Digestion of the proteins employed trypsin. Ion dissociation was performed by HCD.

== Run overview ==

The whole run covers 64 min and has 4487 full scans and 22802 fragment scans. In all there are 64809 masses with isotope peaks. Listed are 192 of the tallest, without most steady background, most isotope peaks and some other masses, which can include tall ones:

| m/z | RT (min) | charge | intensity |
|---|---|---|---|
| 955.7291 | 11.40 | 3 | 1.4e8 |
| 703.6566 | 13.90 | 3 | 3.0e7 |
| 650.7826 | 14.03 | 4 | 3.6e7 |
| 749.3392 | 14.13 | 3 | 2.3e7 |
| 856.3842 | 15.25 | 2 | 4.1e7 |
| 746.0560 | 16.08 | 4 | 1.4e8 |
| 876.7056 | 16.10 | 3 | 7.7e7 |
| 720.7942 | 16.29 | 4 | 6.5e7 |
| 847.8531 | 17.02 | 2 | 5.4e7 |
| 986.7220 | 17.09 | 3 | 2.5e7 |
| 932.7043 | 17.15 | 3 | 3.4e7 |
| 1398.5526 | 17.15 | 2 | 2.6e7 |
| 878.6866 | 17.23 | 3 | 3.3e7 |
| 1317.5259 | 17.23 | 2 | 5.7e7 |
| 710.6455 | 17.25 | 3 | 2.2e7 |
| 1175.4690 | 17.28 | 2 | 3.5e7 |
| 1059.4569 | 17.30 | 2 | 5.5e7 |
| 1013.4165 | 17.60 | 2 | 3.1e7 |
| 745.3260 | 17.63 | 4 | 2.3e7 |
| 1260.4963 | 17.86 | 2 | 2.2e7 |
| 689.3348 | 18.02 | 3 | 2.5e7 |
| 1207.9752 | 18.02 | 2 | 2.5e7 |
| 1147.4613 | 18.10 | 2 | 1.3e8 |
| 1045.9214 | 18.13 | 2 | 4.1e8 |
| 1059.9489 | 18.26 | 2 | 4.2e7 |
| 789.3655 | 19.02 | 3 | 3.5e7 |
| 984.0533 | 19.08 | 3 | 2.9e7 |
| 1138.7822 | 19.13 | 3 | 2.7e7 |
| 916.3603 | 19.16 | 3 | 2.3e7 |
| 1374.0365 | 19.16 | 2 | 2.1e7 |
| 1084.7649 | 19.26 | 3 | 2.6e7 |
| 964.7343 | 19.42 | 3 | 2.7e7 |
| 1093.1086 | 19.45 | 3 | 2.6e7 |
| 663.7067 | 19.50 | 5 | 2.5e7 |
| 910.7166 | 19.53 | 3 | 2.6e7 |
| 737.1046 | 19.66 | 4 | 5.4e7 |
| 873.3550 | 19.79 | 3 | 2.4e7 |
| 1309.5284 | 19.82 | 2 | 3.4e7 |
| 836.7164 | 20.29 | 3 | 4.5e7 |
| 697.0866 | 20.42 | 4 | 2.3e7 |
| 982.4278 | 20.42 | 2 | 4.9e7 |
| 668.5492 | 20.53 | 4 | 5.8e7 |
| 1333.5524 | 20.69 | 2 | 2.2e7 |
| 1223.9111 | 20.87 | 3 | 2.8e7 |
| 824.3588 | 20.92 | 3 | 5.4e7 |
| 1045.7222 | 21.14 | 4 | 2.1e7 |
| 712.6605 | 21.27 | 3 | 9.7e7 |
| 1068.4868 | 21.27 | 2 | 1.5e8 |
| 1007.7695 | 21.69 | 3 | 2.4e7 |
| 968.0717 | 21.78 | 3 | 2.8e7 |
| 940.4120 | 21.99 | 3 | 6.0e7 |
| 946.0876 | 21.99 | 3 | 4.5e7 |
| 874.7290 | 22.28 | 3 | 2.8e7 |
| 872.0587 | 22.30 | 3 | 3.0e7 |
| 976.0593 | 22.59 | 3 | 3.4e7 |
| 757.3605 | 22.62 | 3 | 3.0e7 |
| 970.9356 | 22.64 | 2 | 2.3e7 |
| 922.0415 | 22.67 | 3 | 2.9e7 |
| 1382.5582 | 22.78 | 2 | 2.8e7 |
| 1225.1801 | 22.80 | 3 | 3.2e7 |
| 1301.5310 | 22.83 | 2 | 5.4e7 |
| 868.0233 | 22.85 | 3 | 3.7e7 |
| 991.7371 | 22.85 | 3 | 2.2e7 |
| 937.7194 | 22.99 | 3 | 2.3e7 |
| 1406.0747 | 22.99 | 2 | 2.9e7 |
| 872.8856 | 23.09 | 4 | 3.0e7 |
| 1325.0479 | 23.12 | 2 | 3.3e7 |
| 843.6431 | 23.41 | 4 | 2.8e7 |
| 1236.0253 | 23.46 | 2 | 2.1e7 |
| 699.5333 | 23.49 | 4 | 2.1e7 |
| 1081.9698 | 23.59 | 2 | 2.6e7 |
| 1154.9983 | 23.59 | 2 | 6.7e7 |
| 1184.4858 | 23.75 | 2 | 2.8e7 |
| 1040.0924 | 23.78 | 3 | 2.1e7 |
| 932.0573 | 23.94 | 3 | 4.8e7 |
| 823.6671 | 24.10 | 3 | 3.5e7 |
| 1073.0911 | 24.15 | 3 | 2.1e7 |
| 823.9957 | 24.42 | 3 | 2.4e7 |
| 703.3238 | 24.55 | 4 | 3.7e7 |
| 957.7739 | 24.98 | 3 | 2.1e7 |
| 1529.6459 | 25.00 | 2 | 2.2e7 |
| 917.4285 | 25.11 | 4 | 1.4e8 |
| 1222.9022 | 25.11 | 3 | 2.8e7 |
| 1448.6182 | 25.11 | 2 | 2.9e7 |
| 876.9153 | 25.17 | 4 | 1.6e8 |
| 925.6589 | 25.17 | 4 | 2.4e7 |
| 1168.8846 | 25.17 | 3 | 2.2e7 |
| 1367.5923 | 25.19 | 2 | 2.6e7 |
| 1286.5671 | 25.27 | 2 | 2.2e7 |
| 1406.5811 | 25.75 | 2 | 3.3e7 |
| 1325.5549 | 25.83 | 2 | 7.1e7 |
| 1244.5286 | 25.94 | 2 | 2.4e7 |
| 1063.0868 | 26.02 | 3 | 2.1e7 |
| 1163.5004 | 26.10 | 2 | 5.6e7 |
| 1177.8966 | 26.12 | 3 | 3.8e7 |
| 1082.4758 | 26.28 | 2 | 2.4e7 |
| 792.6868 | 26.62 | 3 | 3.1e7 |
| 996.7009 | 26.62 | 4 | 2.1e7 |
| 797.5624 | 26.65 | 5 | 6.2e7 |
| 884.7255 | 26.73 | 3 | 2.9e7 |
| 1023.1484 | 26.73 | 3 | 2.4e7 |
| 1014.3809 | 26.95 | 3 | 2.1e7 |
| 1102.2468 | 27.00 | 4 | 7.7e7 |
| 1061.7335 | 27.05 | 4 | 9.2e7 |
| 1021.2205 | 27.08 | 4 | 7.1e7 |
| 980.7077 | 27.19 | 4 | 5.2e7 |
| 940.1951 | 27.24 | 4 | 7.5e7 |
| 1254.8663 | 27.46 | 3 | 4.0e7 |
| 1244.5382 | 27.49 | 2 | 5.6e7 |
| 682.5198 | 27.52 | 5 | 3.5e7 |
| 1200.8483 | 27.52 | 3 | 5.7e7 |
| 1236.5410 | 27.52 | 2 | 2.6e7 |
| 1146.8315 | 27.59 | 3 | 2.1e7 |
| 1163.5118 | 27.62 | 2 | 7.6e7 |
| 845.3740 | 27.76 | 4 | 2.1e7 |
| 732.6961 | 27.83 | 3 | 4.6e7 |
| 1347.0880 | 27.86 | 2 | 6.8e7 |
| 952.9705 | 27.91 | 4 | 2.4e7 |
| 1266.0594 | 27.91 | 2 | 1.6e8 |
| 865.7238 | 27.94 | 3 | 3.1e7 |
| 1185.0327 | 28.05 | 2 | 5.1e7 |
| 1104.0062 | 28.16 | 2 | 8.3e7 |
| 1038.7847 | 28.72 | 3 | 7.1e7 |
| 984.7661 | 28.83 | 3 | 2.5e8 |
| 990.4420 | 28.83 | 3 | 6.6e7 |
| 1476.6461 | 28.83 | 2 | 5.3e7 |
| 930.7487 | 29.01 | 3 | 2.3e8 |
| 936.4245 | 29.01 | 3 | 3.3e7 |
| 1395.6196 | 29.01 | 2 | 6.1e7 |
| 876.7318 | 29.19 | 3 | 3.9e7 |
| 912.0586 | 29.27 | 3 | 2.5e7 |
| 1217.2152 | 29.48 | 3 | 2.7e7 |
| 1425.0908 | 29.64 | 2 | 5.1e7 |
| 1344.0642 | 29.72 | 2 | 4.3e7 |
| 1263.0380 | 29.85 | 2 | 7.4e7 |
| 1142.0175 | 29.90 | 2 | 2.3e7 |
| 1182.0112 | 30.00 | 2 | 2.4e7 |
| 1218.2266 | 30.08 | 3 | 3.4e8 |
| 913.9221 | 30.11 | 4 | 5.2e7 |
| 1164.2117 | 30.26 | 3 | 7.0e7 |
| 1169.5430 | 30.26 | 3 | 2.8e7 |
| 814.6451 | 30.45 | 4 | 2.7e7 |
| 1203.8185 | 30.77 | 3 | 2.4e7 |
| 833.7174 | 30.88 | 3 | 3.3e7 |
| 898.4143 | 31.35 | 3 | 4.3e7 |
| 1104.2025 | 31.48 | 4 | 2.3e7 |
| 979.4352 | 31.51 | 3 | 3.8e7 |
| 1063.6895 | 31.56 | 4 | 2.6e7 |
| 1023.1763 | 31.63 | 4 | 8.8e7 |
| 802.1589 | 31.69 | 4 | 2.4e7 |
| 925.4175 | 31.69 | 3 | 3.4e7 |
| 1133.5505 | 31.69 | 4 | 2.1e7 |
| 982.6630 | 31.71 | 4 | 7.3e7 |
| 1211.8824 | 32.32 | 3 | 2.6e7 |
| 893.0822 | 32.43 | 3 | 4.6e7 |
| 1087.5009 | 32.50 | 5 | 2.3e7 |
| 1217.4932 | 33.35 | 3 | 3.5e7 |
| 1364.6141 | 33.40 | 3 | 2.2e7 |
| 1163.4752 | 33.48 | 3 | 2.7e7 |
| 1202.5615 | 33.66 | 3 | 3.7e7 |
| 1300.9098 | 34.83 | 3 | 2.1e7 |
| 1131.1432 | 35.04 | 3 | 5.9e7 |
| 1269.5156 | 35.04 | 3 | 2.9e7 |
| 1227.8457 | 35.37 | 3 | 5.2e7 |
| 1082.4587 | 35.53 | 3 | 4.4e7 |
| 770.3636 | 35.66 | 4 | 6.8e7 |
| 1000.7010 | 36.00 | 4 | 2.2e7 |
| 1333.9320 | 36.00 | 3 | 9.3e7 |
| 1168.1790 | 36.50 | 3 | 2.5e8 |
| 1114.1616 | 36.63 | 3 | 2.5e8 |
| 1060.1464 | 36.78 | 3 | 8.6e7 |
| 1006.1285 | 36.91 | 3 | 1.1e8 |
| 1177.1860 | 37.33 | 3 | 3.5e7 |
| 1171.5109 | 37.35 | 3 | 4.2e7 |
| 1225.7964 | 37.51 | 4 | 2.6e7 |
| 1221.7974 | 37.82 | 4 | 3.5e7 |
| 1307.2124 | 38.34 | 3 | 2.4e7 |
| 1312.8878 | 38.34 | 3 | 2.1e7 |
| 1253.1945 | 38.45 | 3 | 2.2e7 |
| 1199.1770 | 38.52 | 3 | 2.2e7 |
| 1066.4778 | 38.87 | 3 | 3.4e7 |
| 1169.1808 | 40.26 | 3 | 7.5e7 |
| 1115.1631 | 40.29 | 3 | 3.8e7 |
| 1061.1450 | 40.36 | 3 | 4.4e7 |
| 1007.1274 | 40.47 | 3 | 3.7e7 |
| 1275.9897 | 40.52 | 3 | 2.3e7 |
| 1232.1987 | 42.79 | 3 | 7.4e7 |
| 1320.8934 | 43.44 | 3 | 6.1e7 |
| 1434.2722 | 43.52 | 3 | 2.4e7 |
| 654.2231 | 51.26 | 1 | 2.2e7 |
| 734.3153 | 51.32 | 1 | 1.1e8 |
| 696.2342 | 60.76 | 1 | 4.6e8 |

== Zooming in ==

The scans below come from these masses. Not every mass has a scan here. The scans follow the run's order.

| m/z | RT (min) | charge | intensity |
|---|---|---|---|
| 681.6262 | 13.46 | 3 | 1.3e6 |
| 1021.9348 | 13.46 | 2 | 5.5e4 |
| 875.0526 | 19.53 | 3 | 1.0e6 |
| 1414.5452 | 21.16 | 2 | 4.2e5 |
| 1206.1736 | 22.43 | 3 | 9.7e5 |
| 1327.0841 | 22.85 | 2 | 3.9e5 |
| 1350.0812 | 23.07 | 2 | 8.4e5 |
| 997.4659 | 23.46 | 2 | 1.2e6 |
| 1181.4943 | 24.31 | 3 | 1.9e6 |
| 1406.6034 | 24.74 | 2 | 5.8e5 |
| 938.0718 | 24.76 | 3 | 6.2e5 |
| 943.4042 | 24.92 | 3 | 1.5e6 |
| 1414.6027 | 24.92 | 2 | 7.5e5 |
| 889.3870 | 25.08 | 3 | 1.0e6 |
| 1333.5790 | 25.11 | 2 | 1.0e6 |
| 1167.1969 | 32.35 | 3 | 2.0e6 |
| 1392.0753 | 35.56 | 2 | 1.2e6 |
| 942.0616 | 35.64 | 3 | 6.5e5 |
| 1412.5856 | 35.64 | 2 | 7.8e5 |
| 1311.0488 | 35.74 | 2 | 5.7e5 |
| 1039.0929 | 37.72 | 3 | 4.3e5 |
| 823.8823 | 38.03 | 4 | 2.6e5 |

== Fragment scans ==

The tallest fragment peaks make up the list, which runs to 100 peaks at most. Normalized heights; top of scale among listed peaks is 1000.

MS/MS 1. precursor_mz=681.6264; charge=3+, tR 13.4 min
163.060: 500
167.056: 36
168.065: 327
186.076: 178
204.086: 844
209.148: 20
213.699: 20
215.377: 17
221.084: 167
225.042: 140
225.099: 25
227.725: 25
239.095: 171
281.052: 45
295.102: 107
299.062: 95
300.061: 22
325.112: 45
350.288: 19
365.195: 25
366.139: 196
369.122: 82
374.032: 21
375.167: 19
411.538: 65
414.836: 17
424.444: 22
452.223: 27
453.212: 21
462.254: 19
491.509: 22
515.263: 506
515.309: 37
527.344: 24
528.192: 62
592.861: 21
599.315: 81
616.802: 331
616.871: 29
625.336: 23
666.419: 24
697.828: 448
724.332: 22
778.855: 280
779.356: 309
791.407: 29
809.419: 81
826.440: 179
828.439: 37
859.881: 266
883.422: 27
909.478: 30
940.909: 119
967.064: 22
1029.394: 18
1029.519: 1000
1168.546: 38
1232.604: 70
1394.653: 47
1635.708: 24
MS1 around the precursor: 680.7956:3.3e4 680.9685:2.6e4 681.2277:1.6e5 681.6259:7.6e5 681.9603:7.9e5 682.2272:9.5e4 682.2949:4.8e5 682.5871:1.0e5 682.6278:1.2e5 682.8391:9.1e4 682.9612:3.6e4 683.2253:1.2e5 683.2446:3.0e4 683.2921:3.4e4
Rank 1: LN(+1216.42)HSLDK 90%
Peak identities:
y4	462.254
y5	599.315
b3	365.195
b4	452.223
HexNAc-2H2O oxonium	168.065
HexNAc-H2O oxonium	186.076
HexNAc oxonium	204.086
HexHexNAc oxonium	366.139
Y2³⁺	411.538
Y1²⁺	515.263
Hex2HexNAc oxonium	528.192
Y2²⁺	616.802
Y3²⁺	697.828
Y4²⁺	778.855
Y0	826.440
Y5²⁺	859.881
Y1	1029.519
Y2	1232.604
Y3	1394.653
int HS	225.099
int HSLD	453.212
Y4²⁺ M+1	779.356

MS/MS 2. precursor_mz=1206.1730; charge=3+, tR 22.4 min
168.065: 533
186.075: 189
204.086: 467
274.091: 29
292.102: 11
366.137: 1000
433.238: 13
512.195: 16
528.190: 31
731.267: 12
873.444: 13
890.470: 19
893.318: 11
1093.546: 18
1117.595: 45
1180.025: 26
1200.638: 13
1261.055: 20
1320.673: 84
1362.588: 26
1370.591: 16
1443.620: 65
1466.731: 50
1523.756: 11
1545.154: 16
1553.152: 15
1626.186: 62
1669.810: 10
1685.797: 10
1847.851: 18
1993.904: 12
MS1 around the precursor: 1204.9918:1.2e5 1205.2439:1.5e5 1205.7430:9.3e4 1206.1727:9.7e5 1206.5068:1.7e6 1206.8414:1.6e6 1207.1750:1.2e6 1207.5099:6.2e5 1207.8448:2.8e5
Rank 1: VQPFNVTQGK plus an N-glycan near 2499 Da; its composition is open 90%
Peak identities:
y4	433.238
y8	890.470
y8-NH3	873.444
HexNAc-2H2O oxonium	168.065
HexNAc-H2O oxonium	186.075
HexNAc oxonium	204.086
HexHexNAc oxonium	366.137
HexHexNAcFuc oxonium	512.195
Hex2HexNAc oxonium	528.190
Y0	1117.595
Y1	1320.673
Y1+Fuc	1466.731
Y2	1523.756
Y2+Fuc	1669.810
Y3	1685.797
Y4	1847.851

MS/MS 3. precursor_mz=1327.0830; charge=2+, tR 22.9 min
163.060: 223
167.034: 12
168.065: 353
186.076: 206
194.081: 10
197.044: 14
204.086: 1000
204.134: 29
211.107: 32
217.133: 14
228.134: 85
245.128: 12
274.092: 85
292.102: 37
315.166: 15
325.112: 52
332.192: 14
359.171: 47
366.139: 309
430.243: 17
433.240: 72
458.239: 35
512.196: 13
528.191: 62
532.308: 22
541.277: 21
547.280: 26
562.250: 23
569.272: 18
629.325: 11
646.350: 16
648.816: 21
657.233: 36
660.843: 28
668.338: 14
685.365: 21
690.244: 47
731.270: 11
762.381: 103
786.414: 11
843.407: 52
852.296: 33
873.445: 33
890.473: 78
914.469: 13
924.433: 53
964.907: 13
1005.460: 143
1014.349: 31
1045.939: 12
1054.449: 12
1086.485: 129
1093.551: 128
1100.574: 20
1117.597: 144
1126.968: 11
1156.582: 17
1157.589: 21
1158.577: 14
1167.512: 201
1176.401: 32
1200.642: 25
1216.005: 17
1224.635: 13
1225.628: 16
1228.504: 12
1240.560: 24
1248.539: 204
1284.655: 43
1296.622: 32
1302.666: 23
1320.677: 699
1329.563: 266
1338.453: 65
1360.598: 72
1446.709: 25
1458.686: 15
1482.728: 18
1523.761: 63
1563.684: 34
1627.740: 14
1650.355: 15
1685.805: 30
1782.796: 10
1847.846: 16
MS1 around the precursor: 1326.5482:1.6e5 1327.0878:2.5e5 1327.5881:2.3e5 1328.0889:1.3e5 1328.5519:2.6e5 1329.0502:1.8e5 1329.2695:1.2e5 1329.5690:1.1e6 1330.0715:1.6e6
Rank 1: VQPFNVTQGK carrying about 1534 Da of N-glycan of unsettled composition, taking the precursor as the M+2 isotope peak 90%
Peak identities:
y2	204.134
y3	332.192
y4	433.240
y5	532.308
y6	646.350
y8	890.473
b2	228.134
b6	685.365
b7	786.414
b8	914.469
y3-NH3	315.166
y6-NH3	629.325
y8-NH3	873.445
b2-NH3	211.107
b5-NH3	569.272
b6-NH3	668.338
HexNAc-2H2O oxonium	168.065
HexNAc-H2O oxonium	186.076
HexNAc oxonium	204.086
HexHexNAc oxonium	366.139
HexHexNAcFuc oxonium	512.196
Hex2HexNAc oxonium	528.191
Y1²⁺	660.843
Y2²⁺	762.381
Y3²⁺	843.407
Y4²⁺	924.433
Y5²⁺	1005.460
Y0	1117.597
Y1	1320.677
Y2	1523.761
Y3	1685.805
Y4	1847.846
int PF-CO	217.133
int PF	245.128
int PFN	359.171
int PFNV	458.239

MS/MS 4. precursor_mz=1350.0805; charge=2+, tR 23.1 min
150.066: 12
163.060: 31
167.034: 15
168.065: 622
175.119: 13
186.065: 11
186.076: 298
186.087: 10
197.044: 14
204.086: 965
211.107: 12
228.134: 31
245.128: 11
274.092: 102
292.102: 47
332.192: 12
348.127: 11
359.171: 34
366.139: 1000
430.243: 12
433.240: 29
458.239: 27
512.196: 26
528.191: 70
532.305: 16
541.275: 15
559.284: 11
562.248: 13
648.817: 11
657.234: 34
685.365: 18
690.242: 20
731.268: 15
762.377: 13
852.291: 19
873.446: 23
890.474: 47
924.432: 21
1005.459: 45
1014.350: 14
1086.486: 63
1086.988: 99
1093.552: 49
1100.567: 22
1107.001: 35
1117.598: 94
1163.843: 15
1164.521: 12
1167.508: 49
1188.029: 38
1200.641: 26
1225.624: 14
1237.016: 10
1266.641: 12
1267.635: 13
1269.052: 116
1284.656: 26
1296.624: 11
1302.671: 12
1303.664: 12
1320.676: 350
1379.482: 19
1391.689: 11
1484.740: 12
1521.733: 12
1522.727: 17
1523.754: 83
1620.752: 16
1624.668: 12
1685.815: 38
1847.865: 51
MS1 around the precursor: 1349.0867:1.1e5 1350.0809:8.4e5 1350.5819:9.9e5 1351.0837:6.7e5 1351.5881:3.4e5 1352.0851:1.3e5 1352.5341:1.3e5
Rank 1: VQPFNVTQGK carrying about 1582 Da of N-glycan of unsettled composition 90%
Peak identities:
y3	332.192
y4	433.240
y5	532.305
y8	890.474
b2	228.134
b6	685.365
y8-NH3	873.446
b2-NH3	211.107
HexNAc-2H2O oxonium	168.065
HexNAc-H2O oxonium	186.076
HexNAc oxonium	204.086
HexHexNAc oxonium	366.139
Hex2HexNAc oxonium	528.191
Y2²⁺	762.377
Y4²⁺	924.432
Y5²⁺	1005.459
Y0	1117.598
Y1	1320.676
Y2	1523.754
Y3	1685.815
Y4	1847.865
int QG	186.087
int PF	245.128
int PFN	359.171
int PFNV	458.239
int PFNVT	559.284

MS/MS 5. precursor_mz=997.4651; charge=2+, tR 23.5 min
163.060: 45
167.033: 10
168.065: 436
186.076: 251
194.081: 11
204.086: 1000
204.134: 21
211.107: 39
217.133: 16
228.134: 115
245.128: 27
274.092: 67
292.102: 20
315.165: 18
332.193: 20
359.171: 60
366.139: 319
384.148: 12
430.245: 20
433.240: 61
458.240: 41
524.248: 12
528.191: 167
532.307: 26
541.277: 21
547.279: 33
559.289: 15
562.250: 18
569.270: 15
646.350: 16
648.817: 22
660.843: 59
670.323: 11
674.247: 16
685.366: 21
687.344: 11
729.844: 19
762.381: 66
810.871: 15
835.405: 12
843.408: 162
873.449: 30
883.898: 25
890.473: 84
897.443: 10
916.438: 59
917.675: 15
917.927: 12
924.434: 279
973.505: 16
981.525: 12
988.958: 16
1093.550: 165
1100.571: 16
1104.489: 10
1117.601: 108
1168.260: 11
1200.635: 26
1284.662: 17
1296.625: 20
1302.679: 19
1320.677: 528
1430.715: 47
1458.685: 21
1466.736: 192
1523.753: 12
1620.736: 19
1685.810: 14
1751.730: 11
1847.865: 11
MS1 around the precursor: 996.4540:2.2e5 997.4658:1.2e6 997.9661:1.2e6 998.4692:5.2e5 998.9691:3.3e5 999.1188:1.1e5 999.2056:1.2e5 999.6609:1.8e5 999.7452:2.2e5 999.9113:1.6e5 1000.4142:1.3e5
Rank 1: VQPFNVTQGK, glycosylated (about 876 Da of glycan, composition uncertain) 90%
Peak identities:
y2	204.134
y3	332.193
y4	433.240
y5	532.307
y6	646.350
y8	890.473
b2	228.134
b6	685.366
y3-NH3	315.165
y8-NH3	873.449
b2-NH3	211.107
b5-NH3	569.270
b8-NH3	897.443
HexNAc-2H2O oxonium	168.065
HexNAc-H2O oxonium	186.076
HexNAc oxonium	204.086
HexHexNAc oxonium	366.139
Hex2HexNAc oxonium	528.191
Y1²⁺	660.843
Y2²⁺	762.381
Y2+Fuc²⁺	835.405
Y3²⁺	843.408
Y4²⁺	924.434
Y0	1117.601
Y1	1320.677
Y1+Fuc	1466.736
Y2	1523.753
Y3	1685.810
Y4	1847.865
int PF-CO	217.133
int PF	245.128
int PFN	359.171
int PFNV	458.240
int PFNVT	559.289
int PFNVTQ	687.344

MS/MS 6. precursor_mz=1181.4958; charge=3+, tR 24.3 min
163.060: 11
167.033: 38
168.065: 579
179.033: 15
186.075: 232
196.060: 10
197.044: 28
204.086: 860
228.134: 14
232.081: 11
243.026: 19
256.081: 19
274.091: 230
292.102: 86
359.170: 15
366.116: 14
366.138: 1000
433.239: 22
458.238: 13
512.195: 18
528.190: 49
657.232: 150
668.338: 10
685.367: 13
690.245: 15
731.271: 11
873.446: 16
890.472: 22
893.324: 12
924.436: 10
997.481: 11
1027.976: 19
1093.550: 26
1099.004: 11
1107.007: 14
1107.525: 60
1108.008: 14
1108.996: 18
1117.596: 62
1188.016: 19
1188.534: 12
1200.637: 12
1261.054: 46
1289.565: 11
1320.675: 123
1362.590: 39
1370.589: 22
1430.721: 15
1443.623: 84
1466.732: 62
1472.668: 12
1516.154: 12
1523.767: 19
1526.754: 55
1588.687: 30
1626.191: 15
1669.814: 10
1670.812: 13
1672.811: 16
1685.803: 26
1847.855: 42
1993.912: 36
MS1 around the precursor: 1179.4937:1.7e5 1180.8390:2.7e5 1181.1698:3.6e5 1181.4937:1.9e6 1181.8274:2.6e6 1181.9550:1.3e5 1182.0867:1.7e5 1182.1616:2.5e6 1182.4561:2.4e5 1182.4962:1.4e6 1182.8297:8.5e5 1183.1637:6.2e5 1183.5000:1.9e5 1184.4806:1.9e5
Rank 1: VQPFN(+2424.87)VTQGK 90%
Peak identities:
y4	433.239
y8	890.472
b2	228.134
b6	685.367
y8-NH3	873.446
b6-NH3	668.338
HexNAc-2H2O oxonium	168.065
HexNAc-H2O oxonium	186.075
HexNAc oxonium	204.086
NeuAc-H2O oxonium	274.091
NeuAc oxonium	292.102
HexHexNAc oxonium	366.138
HexHexNAcFuc oxonium	512.195
Hex2HexNAc oxonium	528.190
HexHexNAcNeuAc oxonium	657.232
Y4²⁺	924.436
Y0	1117.596
Y1	1320.675
Y1+Fuc	1466.732
Y2	1523.767
Y2+Fuc	1669.814
Y3	1685.803
Y4	1847.855
int PFN	359.170
int PFNV	458.238
Y2+Fuc M+1	1670.812

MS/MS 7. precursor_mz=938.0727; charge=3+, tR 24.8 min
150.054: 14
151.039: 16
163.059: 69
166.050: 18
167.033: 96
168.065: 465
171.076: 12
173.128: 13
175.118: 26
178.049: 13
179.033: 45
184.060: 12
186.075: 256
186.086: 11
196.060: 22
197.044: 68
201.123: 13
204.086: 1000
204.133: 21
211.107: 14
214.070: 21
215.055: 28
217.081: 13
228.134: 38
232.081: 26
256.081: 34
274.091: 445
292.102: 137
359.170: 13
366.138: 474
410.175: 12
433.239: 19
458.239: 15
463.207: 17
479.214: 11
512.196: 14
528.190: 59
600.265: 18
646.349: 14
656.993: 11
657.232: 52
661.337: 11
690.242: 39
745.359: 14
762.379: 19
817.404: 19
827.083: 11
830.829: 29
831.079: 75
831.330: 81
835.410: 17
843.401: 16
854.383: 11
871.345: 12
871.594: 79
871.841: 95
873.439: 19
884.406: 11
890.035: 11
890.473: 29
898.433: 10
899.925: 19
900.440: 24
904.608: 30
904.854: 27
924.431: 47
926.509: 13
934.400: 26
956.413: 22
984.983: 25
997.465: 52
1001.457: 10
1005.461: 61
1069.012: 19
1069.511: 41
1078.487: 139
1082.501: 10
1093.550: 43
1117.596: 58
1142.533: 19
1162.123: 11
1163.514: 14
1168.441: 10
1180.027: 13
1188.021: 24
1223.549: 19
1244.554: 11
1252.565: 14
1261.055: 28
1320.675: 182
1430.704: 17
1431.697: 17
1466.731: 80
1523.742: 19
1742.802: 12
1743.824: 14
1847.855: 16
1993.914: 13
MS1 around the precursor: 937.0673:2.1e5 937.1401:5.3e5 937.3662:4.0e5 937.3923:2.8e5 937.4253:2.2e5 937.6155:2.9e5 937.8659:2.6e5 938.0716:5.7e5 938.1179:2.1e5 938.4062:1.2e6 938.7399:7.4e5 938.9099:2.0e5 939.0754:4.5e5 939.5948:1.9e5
Rank 1: VQPFN(+1694.60)VTQGK 90%
Peak identities:
y2	204.133
y4	433.239
y6	646.349
y8	890.473
b2	228.134
y8-NH3	873.439
b2-NH3	211.107
HexNAc-2H2O oxonium	168.065
HexNAc-H2O oxonium	186.075
HexNAc oxonium	204.086
NeuAc-H2O oxonium	274.091
NeuAc oxonium	292.102
HexHexNAc oxonium	366.138
HexHexNAcFuc oxonium	512.196
Hex2HexNAc oxonium	528.190
HexHexNAcNeuAc oxonium	657.232
Y2²⁺	762.379
Y2+Fuc²⁺	835.410
Y3²⁺	843.401
Y4²⁺	924.431
Y5²⁺	1005.461
Y0	1117.596
Y1	1320.675
Y1+Fuc	1466.731
Y2	1523.742
Y4	1847.855
int VT-CO	173.128
int QG	186.086
int VT	201.123
int PFN	359.170
int PFNV	458.239

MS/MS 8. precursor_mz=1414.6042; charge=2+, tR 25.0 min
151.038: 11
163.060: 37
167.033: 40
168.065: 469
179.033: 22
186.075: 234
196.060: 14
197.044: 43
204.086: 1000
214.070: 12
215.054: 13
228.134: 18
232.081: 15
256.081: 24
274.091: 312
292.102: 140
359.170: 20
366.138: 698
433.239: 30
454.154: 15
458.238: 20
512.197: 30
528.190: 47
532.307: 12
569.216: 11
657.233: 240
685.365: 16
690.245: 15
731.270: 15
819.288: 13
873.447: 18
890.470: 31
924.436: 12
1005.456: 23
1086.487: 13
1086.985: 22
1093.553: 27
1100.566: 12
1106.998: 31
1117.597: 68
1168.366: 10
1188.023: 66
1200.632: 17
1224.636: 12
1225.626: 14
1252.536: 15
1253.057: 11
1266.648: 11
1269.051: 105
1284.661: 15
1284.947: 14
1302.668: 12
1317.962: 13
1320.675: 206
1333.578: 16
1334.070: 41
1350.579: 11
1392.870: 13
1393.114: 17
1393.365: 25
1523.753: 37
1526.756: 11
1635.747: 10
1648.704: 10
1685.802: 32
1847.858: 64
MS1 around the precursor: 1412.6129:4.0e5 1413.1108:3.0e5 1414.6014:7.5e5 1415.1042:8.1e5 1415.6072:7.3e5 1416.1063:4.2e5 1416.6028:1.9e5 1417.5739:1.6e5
Rank 1: VQPFNVTQGK carrying about 1711 Da of N-glycan of unsettled composition 90%
Peak identities:
y4	433.239
y5	532.307
y8	890.470
b2	228.134
b6	685.365
y8-NH3	873.447
HexNAc-2H2O oxonium	168.065
HexNAc-H2O oxonium	186.075
HexNAc oxonium	204.086
NeuAc-H2O oxonium	274.091
NeuAc oxonium	292.102
HexHexNAc oxonium	366.138
Hex2HexNAc oxonium	528.190
HexHexNAcNeuAc oxonium	657.233
Y4²⁺	924.436
Y5²⁺	1005.456
Y0	1117.597
Y1	1320.675
Y2	1523.753
Y3	1685.802
Y4	1847.858
int PFN	359.170
int PFNV	458.238

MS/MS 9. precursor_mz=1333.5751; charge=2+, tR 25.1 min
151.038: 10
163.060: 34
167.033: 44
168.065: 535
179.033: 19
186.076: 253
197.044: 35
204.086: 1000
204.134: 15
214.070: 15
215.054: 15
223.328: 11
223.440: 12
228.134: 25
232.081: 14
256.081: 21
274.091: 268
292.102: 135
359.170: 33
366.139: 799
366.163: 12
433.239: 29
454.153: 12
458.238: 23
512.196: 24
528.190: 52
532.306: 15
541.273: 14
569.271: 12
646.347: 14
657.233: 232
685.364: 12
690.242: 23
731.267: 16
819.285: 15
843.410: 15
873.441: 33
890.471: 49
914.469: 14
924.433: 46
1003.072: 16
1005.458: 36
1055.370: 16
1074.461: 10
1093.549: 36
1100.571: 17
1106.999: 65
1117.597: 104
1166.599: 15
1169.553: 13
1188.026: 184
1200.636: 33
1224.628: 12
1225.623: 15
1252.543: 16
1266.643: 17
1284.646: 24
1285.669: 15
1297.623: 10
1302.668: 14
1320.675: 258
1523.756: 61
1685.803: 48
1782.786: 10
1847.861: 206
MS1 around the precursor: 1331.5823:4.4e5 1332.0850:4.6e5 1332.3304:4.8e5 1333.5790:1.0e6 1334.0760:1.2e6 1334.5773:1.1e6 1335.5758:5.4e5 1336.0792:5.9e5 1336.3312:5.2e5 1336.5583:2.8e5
Rank 1: VQPFNVTQGK plus an N-glycan near 1549 Da; its composition is open 90%
Peak identities:
y2	204.134
y4	433.239
y5	532.306
y6	646.347
y8	890.471
b2	228.134
b6	685.364
b8	914.469
y8-NH3	873.441
b5-NH3	569.271
HexNAc-2H2O oxonium	168.065
HexNAc-H2O oxonium	186.076
HexNAc oxonium	204.086
NeuAc-H2O oxonium	274.091
NeuAc oxonium	292.102
HexHexNAc oxonium	366.139
Hex2HexNAc oxonium	528.190
HexHexNAcNeuAc oxonium	657.233
Y3²⁺	843.410
Y4²⁺	924.433
Y5²⁺	1005.458
Y0	1117.597
Y1	1320.675
Y2	1523.756
Y3	1685.803
Y4	1847.861
int PFN	359.170
int PFNV	458.238

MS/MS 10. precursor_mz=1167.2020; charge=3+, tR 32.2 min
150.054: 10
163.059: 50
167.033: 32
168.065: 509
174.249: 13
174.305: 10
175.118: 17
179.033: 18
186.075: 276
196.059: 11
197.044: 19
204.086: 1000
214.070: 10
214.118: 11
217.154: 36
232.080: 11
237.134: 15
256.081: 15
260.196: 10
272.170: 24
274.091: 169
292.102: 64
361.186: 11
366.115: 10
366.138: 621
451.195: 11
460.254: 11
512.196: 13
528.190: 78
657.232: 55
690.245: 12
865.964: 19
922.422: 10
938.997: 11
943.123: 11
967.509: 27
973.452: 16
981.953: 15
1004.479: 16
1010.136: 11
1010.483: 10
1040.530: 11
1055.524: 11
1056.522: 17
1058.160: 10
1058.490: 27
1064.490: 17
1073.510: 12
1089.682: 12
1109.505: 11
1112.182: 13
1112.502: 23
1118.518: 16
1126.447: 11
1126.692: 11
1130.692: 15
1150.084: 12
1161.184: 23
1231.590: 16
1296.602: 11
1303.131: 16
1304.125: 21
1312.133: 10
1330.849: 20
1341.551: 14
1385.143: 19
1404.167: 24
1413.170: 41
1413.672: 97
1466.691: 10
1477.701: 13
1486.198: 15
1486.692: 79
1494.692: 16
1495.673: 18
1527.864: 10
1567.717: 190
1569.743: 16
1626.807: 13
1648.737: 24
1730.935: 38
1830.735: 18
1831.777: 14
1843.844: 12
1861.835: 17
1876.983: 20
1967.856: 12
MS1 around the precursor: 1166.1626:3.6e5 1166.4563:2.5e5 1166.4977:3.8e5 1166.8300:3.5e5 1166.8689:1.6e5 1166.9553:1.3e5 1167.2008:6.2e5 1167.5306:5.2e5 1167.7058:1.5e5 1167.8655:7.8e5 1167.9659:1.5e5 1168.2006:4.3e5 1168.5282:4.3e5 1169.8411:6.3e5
Rank 1: no reliable match

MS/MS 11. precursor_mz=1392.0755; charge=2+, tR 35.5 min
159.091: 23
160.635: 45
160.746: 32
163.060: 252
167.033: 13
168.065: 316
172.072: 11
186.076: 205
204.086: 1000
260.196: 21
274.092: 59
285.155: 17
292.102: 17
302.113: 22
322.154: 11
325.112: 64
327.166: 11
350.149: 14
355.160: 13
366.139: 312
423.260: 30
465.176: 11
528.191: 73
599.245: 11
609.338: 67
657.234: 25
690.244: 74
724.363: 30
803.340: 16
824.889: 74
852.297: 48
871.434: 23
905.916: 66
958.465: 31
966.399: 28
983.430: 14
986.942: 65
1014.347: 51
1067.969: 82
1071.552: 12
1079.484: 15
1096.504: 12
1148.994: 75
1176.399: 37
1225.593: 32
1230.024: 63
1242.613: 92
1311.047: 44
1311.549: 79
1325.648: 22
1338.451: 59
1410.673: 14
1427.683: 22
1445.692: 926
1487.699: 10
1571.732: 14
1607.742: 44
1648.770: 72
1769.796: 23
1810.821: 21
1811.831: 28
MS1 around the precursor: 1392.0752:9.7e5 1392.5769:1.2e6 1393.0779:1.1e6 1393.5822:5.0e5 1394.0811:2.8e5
Rank 1: GNLSFDWYIK plus an N-glycan near 1541 Da; its composition is open 90%
Peak identities:
y2	260.196
y3	423.260
y4	609.338
y5	724.363
y6	871.434
y7	958.465
y8	1071.552
b2	172.072
b3	285.155
b8	983.430
b9	1096.504
b4-NH3	355.160
b7-NH3	803.340
b8-NH3	966.399
b9-NH3	1079.484
HexNAc-2H2O oxonium	168.065
HexNAc-H2O oxonium	186.076
HexNAc oxonium	204.086
HexHexNAc oxonium	366.139
Hex2HexNAc oxonium	528.191
Y2²⁺	824.889
Y3²⁺	905.916
Y4²⁺	986.942
Y5²⁺	1067.969
Y0	1242.613
Y1	1445.692
Y2	1648.770
Y3	1810.821
int DW	302.113
int WY-CO	322.154
int WY	350.149
int DWY	465.176
immonium W	159.091
Y3 M+1	1811.831

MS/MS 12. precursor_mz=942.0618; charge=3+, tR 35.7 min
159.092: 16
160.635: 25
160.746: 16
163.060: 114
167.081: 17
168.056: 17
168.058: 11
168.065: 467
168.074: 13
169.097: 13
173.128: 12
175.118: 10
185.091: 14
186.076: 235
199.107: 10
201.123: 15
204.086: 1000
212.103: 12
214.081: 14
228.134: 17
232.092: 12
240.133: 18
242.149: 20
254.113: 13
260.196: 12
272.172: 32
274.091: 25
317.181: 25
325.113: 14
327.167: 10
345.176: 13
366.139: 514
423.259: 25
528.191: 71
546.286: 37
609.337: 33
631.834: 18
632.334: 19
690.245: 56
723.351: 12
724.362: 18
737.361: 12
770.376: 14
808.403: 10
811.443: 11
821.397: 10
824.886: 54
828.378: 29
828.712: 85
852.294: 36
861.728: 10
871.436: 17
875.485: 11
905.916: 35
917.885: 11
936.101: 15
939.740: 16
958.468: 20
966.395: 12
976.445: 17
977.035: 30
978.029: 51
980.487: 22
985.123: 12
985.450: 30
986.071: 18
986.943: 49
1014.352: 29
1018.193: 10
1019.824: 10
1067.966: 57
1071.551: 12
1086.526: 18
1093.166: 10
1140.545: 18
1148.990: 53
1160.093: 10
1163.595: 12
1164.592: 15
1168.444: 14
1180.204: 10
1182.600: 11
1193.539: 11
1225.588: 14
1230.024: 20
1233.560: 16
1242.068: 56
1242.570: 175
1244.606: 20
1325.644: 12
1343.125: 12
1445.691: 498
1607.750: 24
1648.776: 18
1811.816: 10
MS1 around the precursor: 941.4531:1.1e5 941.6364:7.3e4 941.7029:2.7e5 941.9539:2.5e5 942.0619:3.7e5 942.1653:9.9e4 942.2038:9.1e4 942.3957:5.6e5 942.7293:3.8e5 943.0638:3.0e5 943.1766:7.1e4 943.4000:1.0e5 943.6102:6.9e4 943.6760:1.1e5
Rank 1: GN(+1581.56)LSFDWYIK 90%
Peak identities:
y2	260.196
y3	423.259
y4	609.337
y5	724.362
y6	871.436
y7	958.468
y8	1071.551
b8-NH3	966.395
HexNAc-2H2O oxonium	168.065
HexNAc-H2O oxonium	186.076
HexNAc oxonium	204.086
HexHexNAc oxonium	366.139
Hex2HexNAc oxonium	528.191
Y1²⁺	723.351
Y2²⁺	824.886
Y3²⁺	905.916
Y4²⁺	986.943
Y5²⁺	1067.966
Y1	1445.691
Y2	1648.776
int LS-CO	173.128
int LS	201.123
int NL	228.134
immonium W	159.092

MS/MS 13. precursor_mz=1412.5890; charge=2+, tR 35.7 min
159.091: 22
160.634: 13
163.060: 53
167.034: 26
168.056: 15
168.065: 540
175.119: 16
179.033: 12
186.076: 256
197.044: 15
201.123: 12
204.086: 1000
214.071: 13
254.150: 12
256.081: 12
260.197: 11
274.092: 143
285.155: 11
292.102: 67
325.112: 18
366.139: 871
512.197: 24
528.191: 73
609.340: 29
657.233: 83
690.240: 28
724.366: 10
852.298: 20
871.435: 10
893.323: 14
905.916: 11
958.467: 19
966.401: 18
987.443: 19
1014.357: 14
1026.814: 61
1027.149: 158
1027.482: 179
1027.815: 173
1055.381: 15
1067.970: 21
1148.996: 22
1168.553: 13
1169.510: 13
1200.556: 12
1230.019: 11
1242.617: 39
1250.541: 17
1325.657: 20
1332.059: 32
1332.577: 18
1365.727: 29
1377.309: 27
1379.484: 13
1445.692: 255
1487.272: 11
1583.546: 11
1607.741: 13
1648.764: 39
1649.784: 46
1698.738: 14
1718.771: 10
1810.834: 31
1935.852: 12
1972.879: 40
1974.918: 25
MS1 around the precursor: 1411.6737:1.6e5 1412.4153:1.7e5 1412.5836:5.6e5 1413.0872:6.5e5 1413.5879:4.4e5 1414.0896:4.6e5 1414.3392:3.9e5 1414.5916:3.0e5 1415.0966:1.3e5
Rank 1: GNLSFDWYIK plus an N-glycan near 1582 Da; its composition is open 90%
Peak identities:
y2	260.197
y4	609.340
y5	724.366
y6	871.435
y7	958.467
b3	285.155
b8-NH3	966.401
HexNAc-2H2O oxonium	168.065
HexNAc-H2O oxonium	186.076
HexNAc oxonium	204.086
HexHexNAc oxonium	366.139
Hex2HexNAc oxonium	528.191
Y3²⁺	905.916
Y5²⁺	1067.970
Y0	1242.617
Y1	1445.692
Y2	1648.764
Y3	1810.834
Y4	1972.879
int LS	201.123
immonium W	159.091

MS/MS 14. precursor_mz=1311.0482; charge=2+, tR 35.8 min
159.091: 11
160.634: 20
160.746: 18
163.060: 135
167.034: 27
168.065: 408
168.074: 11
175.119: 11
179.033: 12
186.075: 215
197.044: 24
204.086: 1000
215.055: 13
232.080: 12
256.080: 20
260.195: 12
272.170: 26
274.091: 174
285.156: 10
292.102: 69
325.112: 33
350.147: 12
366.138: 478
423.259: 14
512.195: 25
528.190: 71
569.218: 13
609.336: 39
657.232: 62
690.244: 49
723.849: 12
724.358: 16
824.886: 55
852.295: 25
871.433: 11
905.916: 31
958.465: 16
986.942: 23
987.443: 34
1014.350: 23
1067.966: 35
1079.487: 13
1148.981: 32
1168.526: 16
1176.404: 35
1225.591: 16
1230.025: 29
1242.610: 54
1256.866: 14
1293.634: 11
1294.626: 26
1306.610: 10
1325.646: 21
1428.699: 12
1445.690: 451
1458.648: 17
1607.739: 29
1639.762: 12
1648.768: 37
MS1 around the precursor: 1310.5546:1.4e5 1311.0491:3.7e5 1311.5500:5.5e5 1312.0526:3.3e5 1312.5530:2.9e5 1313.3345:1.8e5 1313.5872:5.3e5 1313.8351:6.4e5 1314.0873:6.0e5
Rank 1: GNLSFDWYIK, glycosylated (about 1378 Da of glycan, composition uncertain) 90%
Peak identities:
y2	260.195
y3	423.259
y4	609.336
y5	724.358
y6	871.433
y7	958.465
b3	285.156
b9-NH3	1079.487
HexNAc-2H2O oxonium	168.065
HexNAc-H2O oxonium	186.075
HexNAc oxonium	204.086
HexHexNAc oxonium	366.138
Hex2HexNAc oxonium	528.190
Y2²⁺	824.886
Y3²⁺	905.916
Y4²⁺	986.942
Y5²⁺	1067.966
Y0	1242.610
Y1	1445.690
Y2	1648.768
int WY	350.147
immonium W	159.091
Y4²⁺ M+1	987.443

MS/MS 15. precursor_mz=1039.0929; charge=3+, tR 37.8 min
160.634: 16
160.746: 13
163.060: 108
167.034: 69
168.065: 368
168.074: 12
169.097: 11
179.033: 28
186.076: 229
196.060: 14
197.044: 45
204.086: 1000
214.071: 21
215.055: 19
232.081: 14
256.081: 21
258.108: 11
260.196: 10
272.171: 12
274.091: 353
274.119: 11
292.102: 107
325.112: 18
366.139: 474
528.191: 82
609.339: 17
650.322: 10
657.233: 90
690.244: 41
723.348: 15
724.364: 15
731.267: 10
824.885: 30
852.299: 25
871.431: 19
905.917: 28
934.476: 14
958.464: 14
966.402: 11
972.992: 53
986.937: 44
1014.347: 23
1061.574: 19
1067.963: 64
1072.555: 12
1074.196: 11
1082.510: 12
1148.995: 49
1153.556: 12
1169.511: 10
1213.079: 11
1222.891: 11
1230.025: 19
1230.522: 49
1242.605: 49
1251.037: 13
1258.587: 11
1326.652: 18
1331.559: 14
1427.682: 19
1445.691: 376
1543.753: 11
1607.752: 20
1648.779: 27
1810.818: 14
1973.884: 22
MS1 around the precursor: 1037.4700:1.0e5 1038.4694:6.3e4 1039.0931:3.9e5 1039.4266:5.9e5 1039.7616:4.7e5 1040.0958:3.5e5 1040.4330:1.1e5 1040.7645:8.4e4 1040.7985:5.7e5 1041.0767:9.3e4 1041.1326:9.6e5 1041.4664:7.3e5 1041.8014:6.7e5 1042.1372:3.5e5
Rank 1: GN(+1872.65)LSFDWYIK 90%
Peak identities:
y2	260.196
y4	609.339
y5	724.364
y6	871.431
y7	958.464
b8-NH3	966.402
HexNAc-2H2O oxonium	168.065
HexNAc-H2O oxonium	186.076
HexNAc oxonium	204.086
NeuAc-H2O oxonium	274.091
NeuAc oxonium	292.102
HexHexNAc oxonium	366.139
Hex2HexNAc oxonium	528.191
HexHexNAcNeuAc oxonium	657.233
Y1²⁺	723.348
Y2²⁺	824.885
Y3²⁺	905.917
Y4²⁺	986.937
Y5²⁺	1067.963
Y0	1242.605
Y1	1445.691
Y2	1648.779
Y3	1810.818

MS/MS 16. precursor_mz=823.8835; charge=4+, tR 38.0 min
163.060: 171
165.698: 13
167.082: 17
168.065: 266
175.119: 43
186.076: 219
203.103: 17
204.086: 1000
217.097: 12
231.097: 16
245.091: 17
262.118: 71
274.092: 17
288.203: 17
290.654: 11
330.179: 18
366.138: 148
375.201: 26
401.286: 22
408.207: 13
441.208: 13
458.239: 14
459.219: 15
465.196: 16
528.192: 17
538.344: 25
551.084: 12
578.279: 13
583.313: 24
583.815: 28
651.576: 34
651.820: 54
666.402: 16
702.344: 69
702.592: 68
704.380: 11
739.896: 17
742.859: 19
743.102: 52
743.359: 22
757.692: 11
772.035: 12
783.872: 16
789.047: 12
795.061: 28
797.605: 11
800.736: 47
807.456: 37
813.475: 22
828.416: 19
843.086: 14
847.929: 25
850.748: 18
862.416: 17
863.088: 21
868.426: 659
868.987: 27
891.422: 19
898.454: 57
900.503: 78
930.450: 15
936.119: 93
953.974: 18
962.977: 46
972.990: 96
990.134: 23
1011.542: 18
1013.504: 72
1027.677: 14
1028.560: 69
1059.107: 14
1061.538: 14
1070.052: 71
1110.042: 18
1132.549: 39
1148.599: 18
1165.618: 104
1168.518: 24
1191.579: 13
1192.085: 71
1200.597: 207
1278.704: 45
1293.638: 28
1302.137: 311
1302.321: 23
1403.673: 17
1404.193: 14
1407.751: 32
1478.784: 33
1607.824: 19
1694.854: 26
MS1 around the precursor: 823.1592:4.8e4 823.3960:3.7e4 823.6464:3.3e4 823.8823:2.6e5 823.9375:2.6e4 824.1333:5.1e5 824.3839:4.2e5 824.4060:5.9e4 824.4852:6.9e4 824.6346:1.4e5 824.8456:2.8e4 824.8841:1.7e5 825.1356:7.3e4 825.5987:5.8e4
Rank 1: FN(+892.32)LTETSEAEIHQSFQHLLR 90%
Peak identities:
y1	175.119
y2	288.203
y3	401.286
y4	538.344
y5	666.402
y6	813.475
y7	900.503
y8	1028.560
y9	1165.618
y9²⁺	583.313
y10	1278.704
y11	1407.751
y11²⁺	704.380
y12	1478.784
y12²⁺	739.896
y13	1607.824
y14	1694.854
y14²⁺	847.929
y15²⁺	898.454
y16²⁺	962.977
y17²⁺	1013.504
y18²⁺	1070.052
b2	262.118
b3	375.201
y8-NH3	1011.542
y9-NH3	1148.599
y16-H2O²⁺	953.974
y18-NH3²⁺	1061.538
b2-NH3	245.091
b4-H2O	458.239
b4-NH3	459.219
HexNAc-2H2O oxonium	168.065
HexNAc-H2O oxonium	186.076
HexNAc oxonium	204.086
HexHexNAc oxonium	366.138
Hex2HexNAc oxonium	528.192
Y1⁴⁺	651.576
Y2⁴⁺	702.344
Y3⁴⁺	742.859
Y0³⁺	800.736
Y1³⁺	868.426
Y2³⁺	936.119
Y3³⁺	990.134
Y0²⁺	1200.597
Y1²⁺	1302.137
Y2²⁺	1403.673
int TE-CO	203.103
int TE	231.097
y9²⁺ M+1	583.815
Y2⁴⁺ M+1	702.592

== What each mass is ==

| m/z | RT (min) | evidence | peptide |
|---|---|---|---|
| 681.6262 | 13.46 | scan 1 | LN(+1216.42)HSLDK |
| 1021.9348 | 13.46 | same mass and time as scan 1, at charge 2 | LN(+1216.42)HSLDK |
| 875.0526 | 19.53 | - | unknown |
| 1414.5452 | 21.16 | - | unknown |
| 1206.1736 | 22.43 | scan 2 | VQPFNVTQGK plus an N-glycan near 2499 Da; its composition is open |
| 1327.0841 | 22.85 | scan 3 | VQPFNVTQGK, glycosylated (about 1534 Da of glycan, composition uncertain), taking the precursor as the M+2 isotope peak |
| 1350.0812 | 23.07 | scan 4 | VQPFNVTQGK, glycosylated (about 1582 Da of glycan, composition uncertain) |
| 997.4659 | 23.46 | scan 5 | VQPFNVTQGK, glycosylated (about 876 Da of glycan, composition uncertain) |
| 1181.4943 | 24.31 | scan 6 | VQPFN(+2424.87)VTQGK |
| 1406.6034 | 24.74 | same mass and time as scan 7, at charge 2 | VQPFN(+1694.60)VTQGK |
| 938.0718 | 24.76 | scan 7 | VQPFN(+1694.60)VTQGK |
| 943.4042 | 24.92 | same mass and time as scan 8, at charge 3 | VQPFNVTQGK, glycosylated (about 1711 Da of glycan, composition uncertain) |
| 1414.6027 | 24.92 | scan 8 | VQPFNVTQGK with an N-glycan of about 1711 Da, composition not settled |
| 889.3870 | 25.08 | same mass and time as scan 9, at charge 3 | VQPFNVTQGK carrying about 1549 Da of N-glycan of unsettled composition |
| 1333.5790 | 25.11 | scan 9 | VQPFNVTQGK with an N-glycan of about 1549 Da, composition not settled |
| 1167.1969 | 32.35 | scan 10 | unknown |
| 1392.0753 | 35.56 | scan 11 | GNLSFDWYIK with an N-glycan of about 1541 Da, composition not settled |
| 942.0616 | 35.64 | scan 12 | GN(+1581.56)LSFDWYIK |
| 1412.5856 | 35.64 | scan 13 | GNLSFDWYIK, glycosylated (about 1582 Da of glycan, composition uncertain) |
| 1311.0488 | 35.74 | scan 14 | GNLSFDWYIK with an N-glycan of about 1378 Da, composition not settled |
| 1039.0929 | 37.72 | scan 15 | GN(+1872.65)LSFDWYIK |
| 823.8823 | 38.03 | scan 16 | FN(+892.32)LTETSEAEIHQSFQHLLR |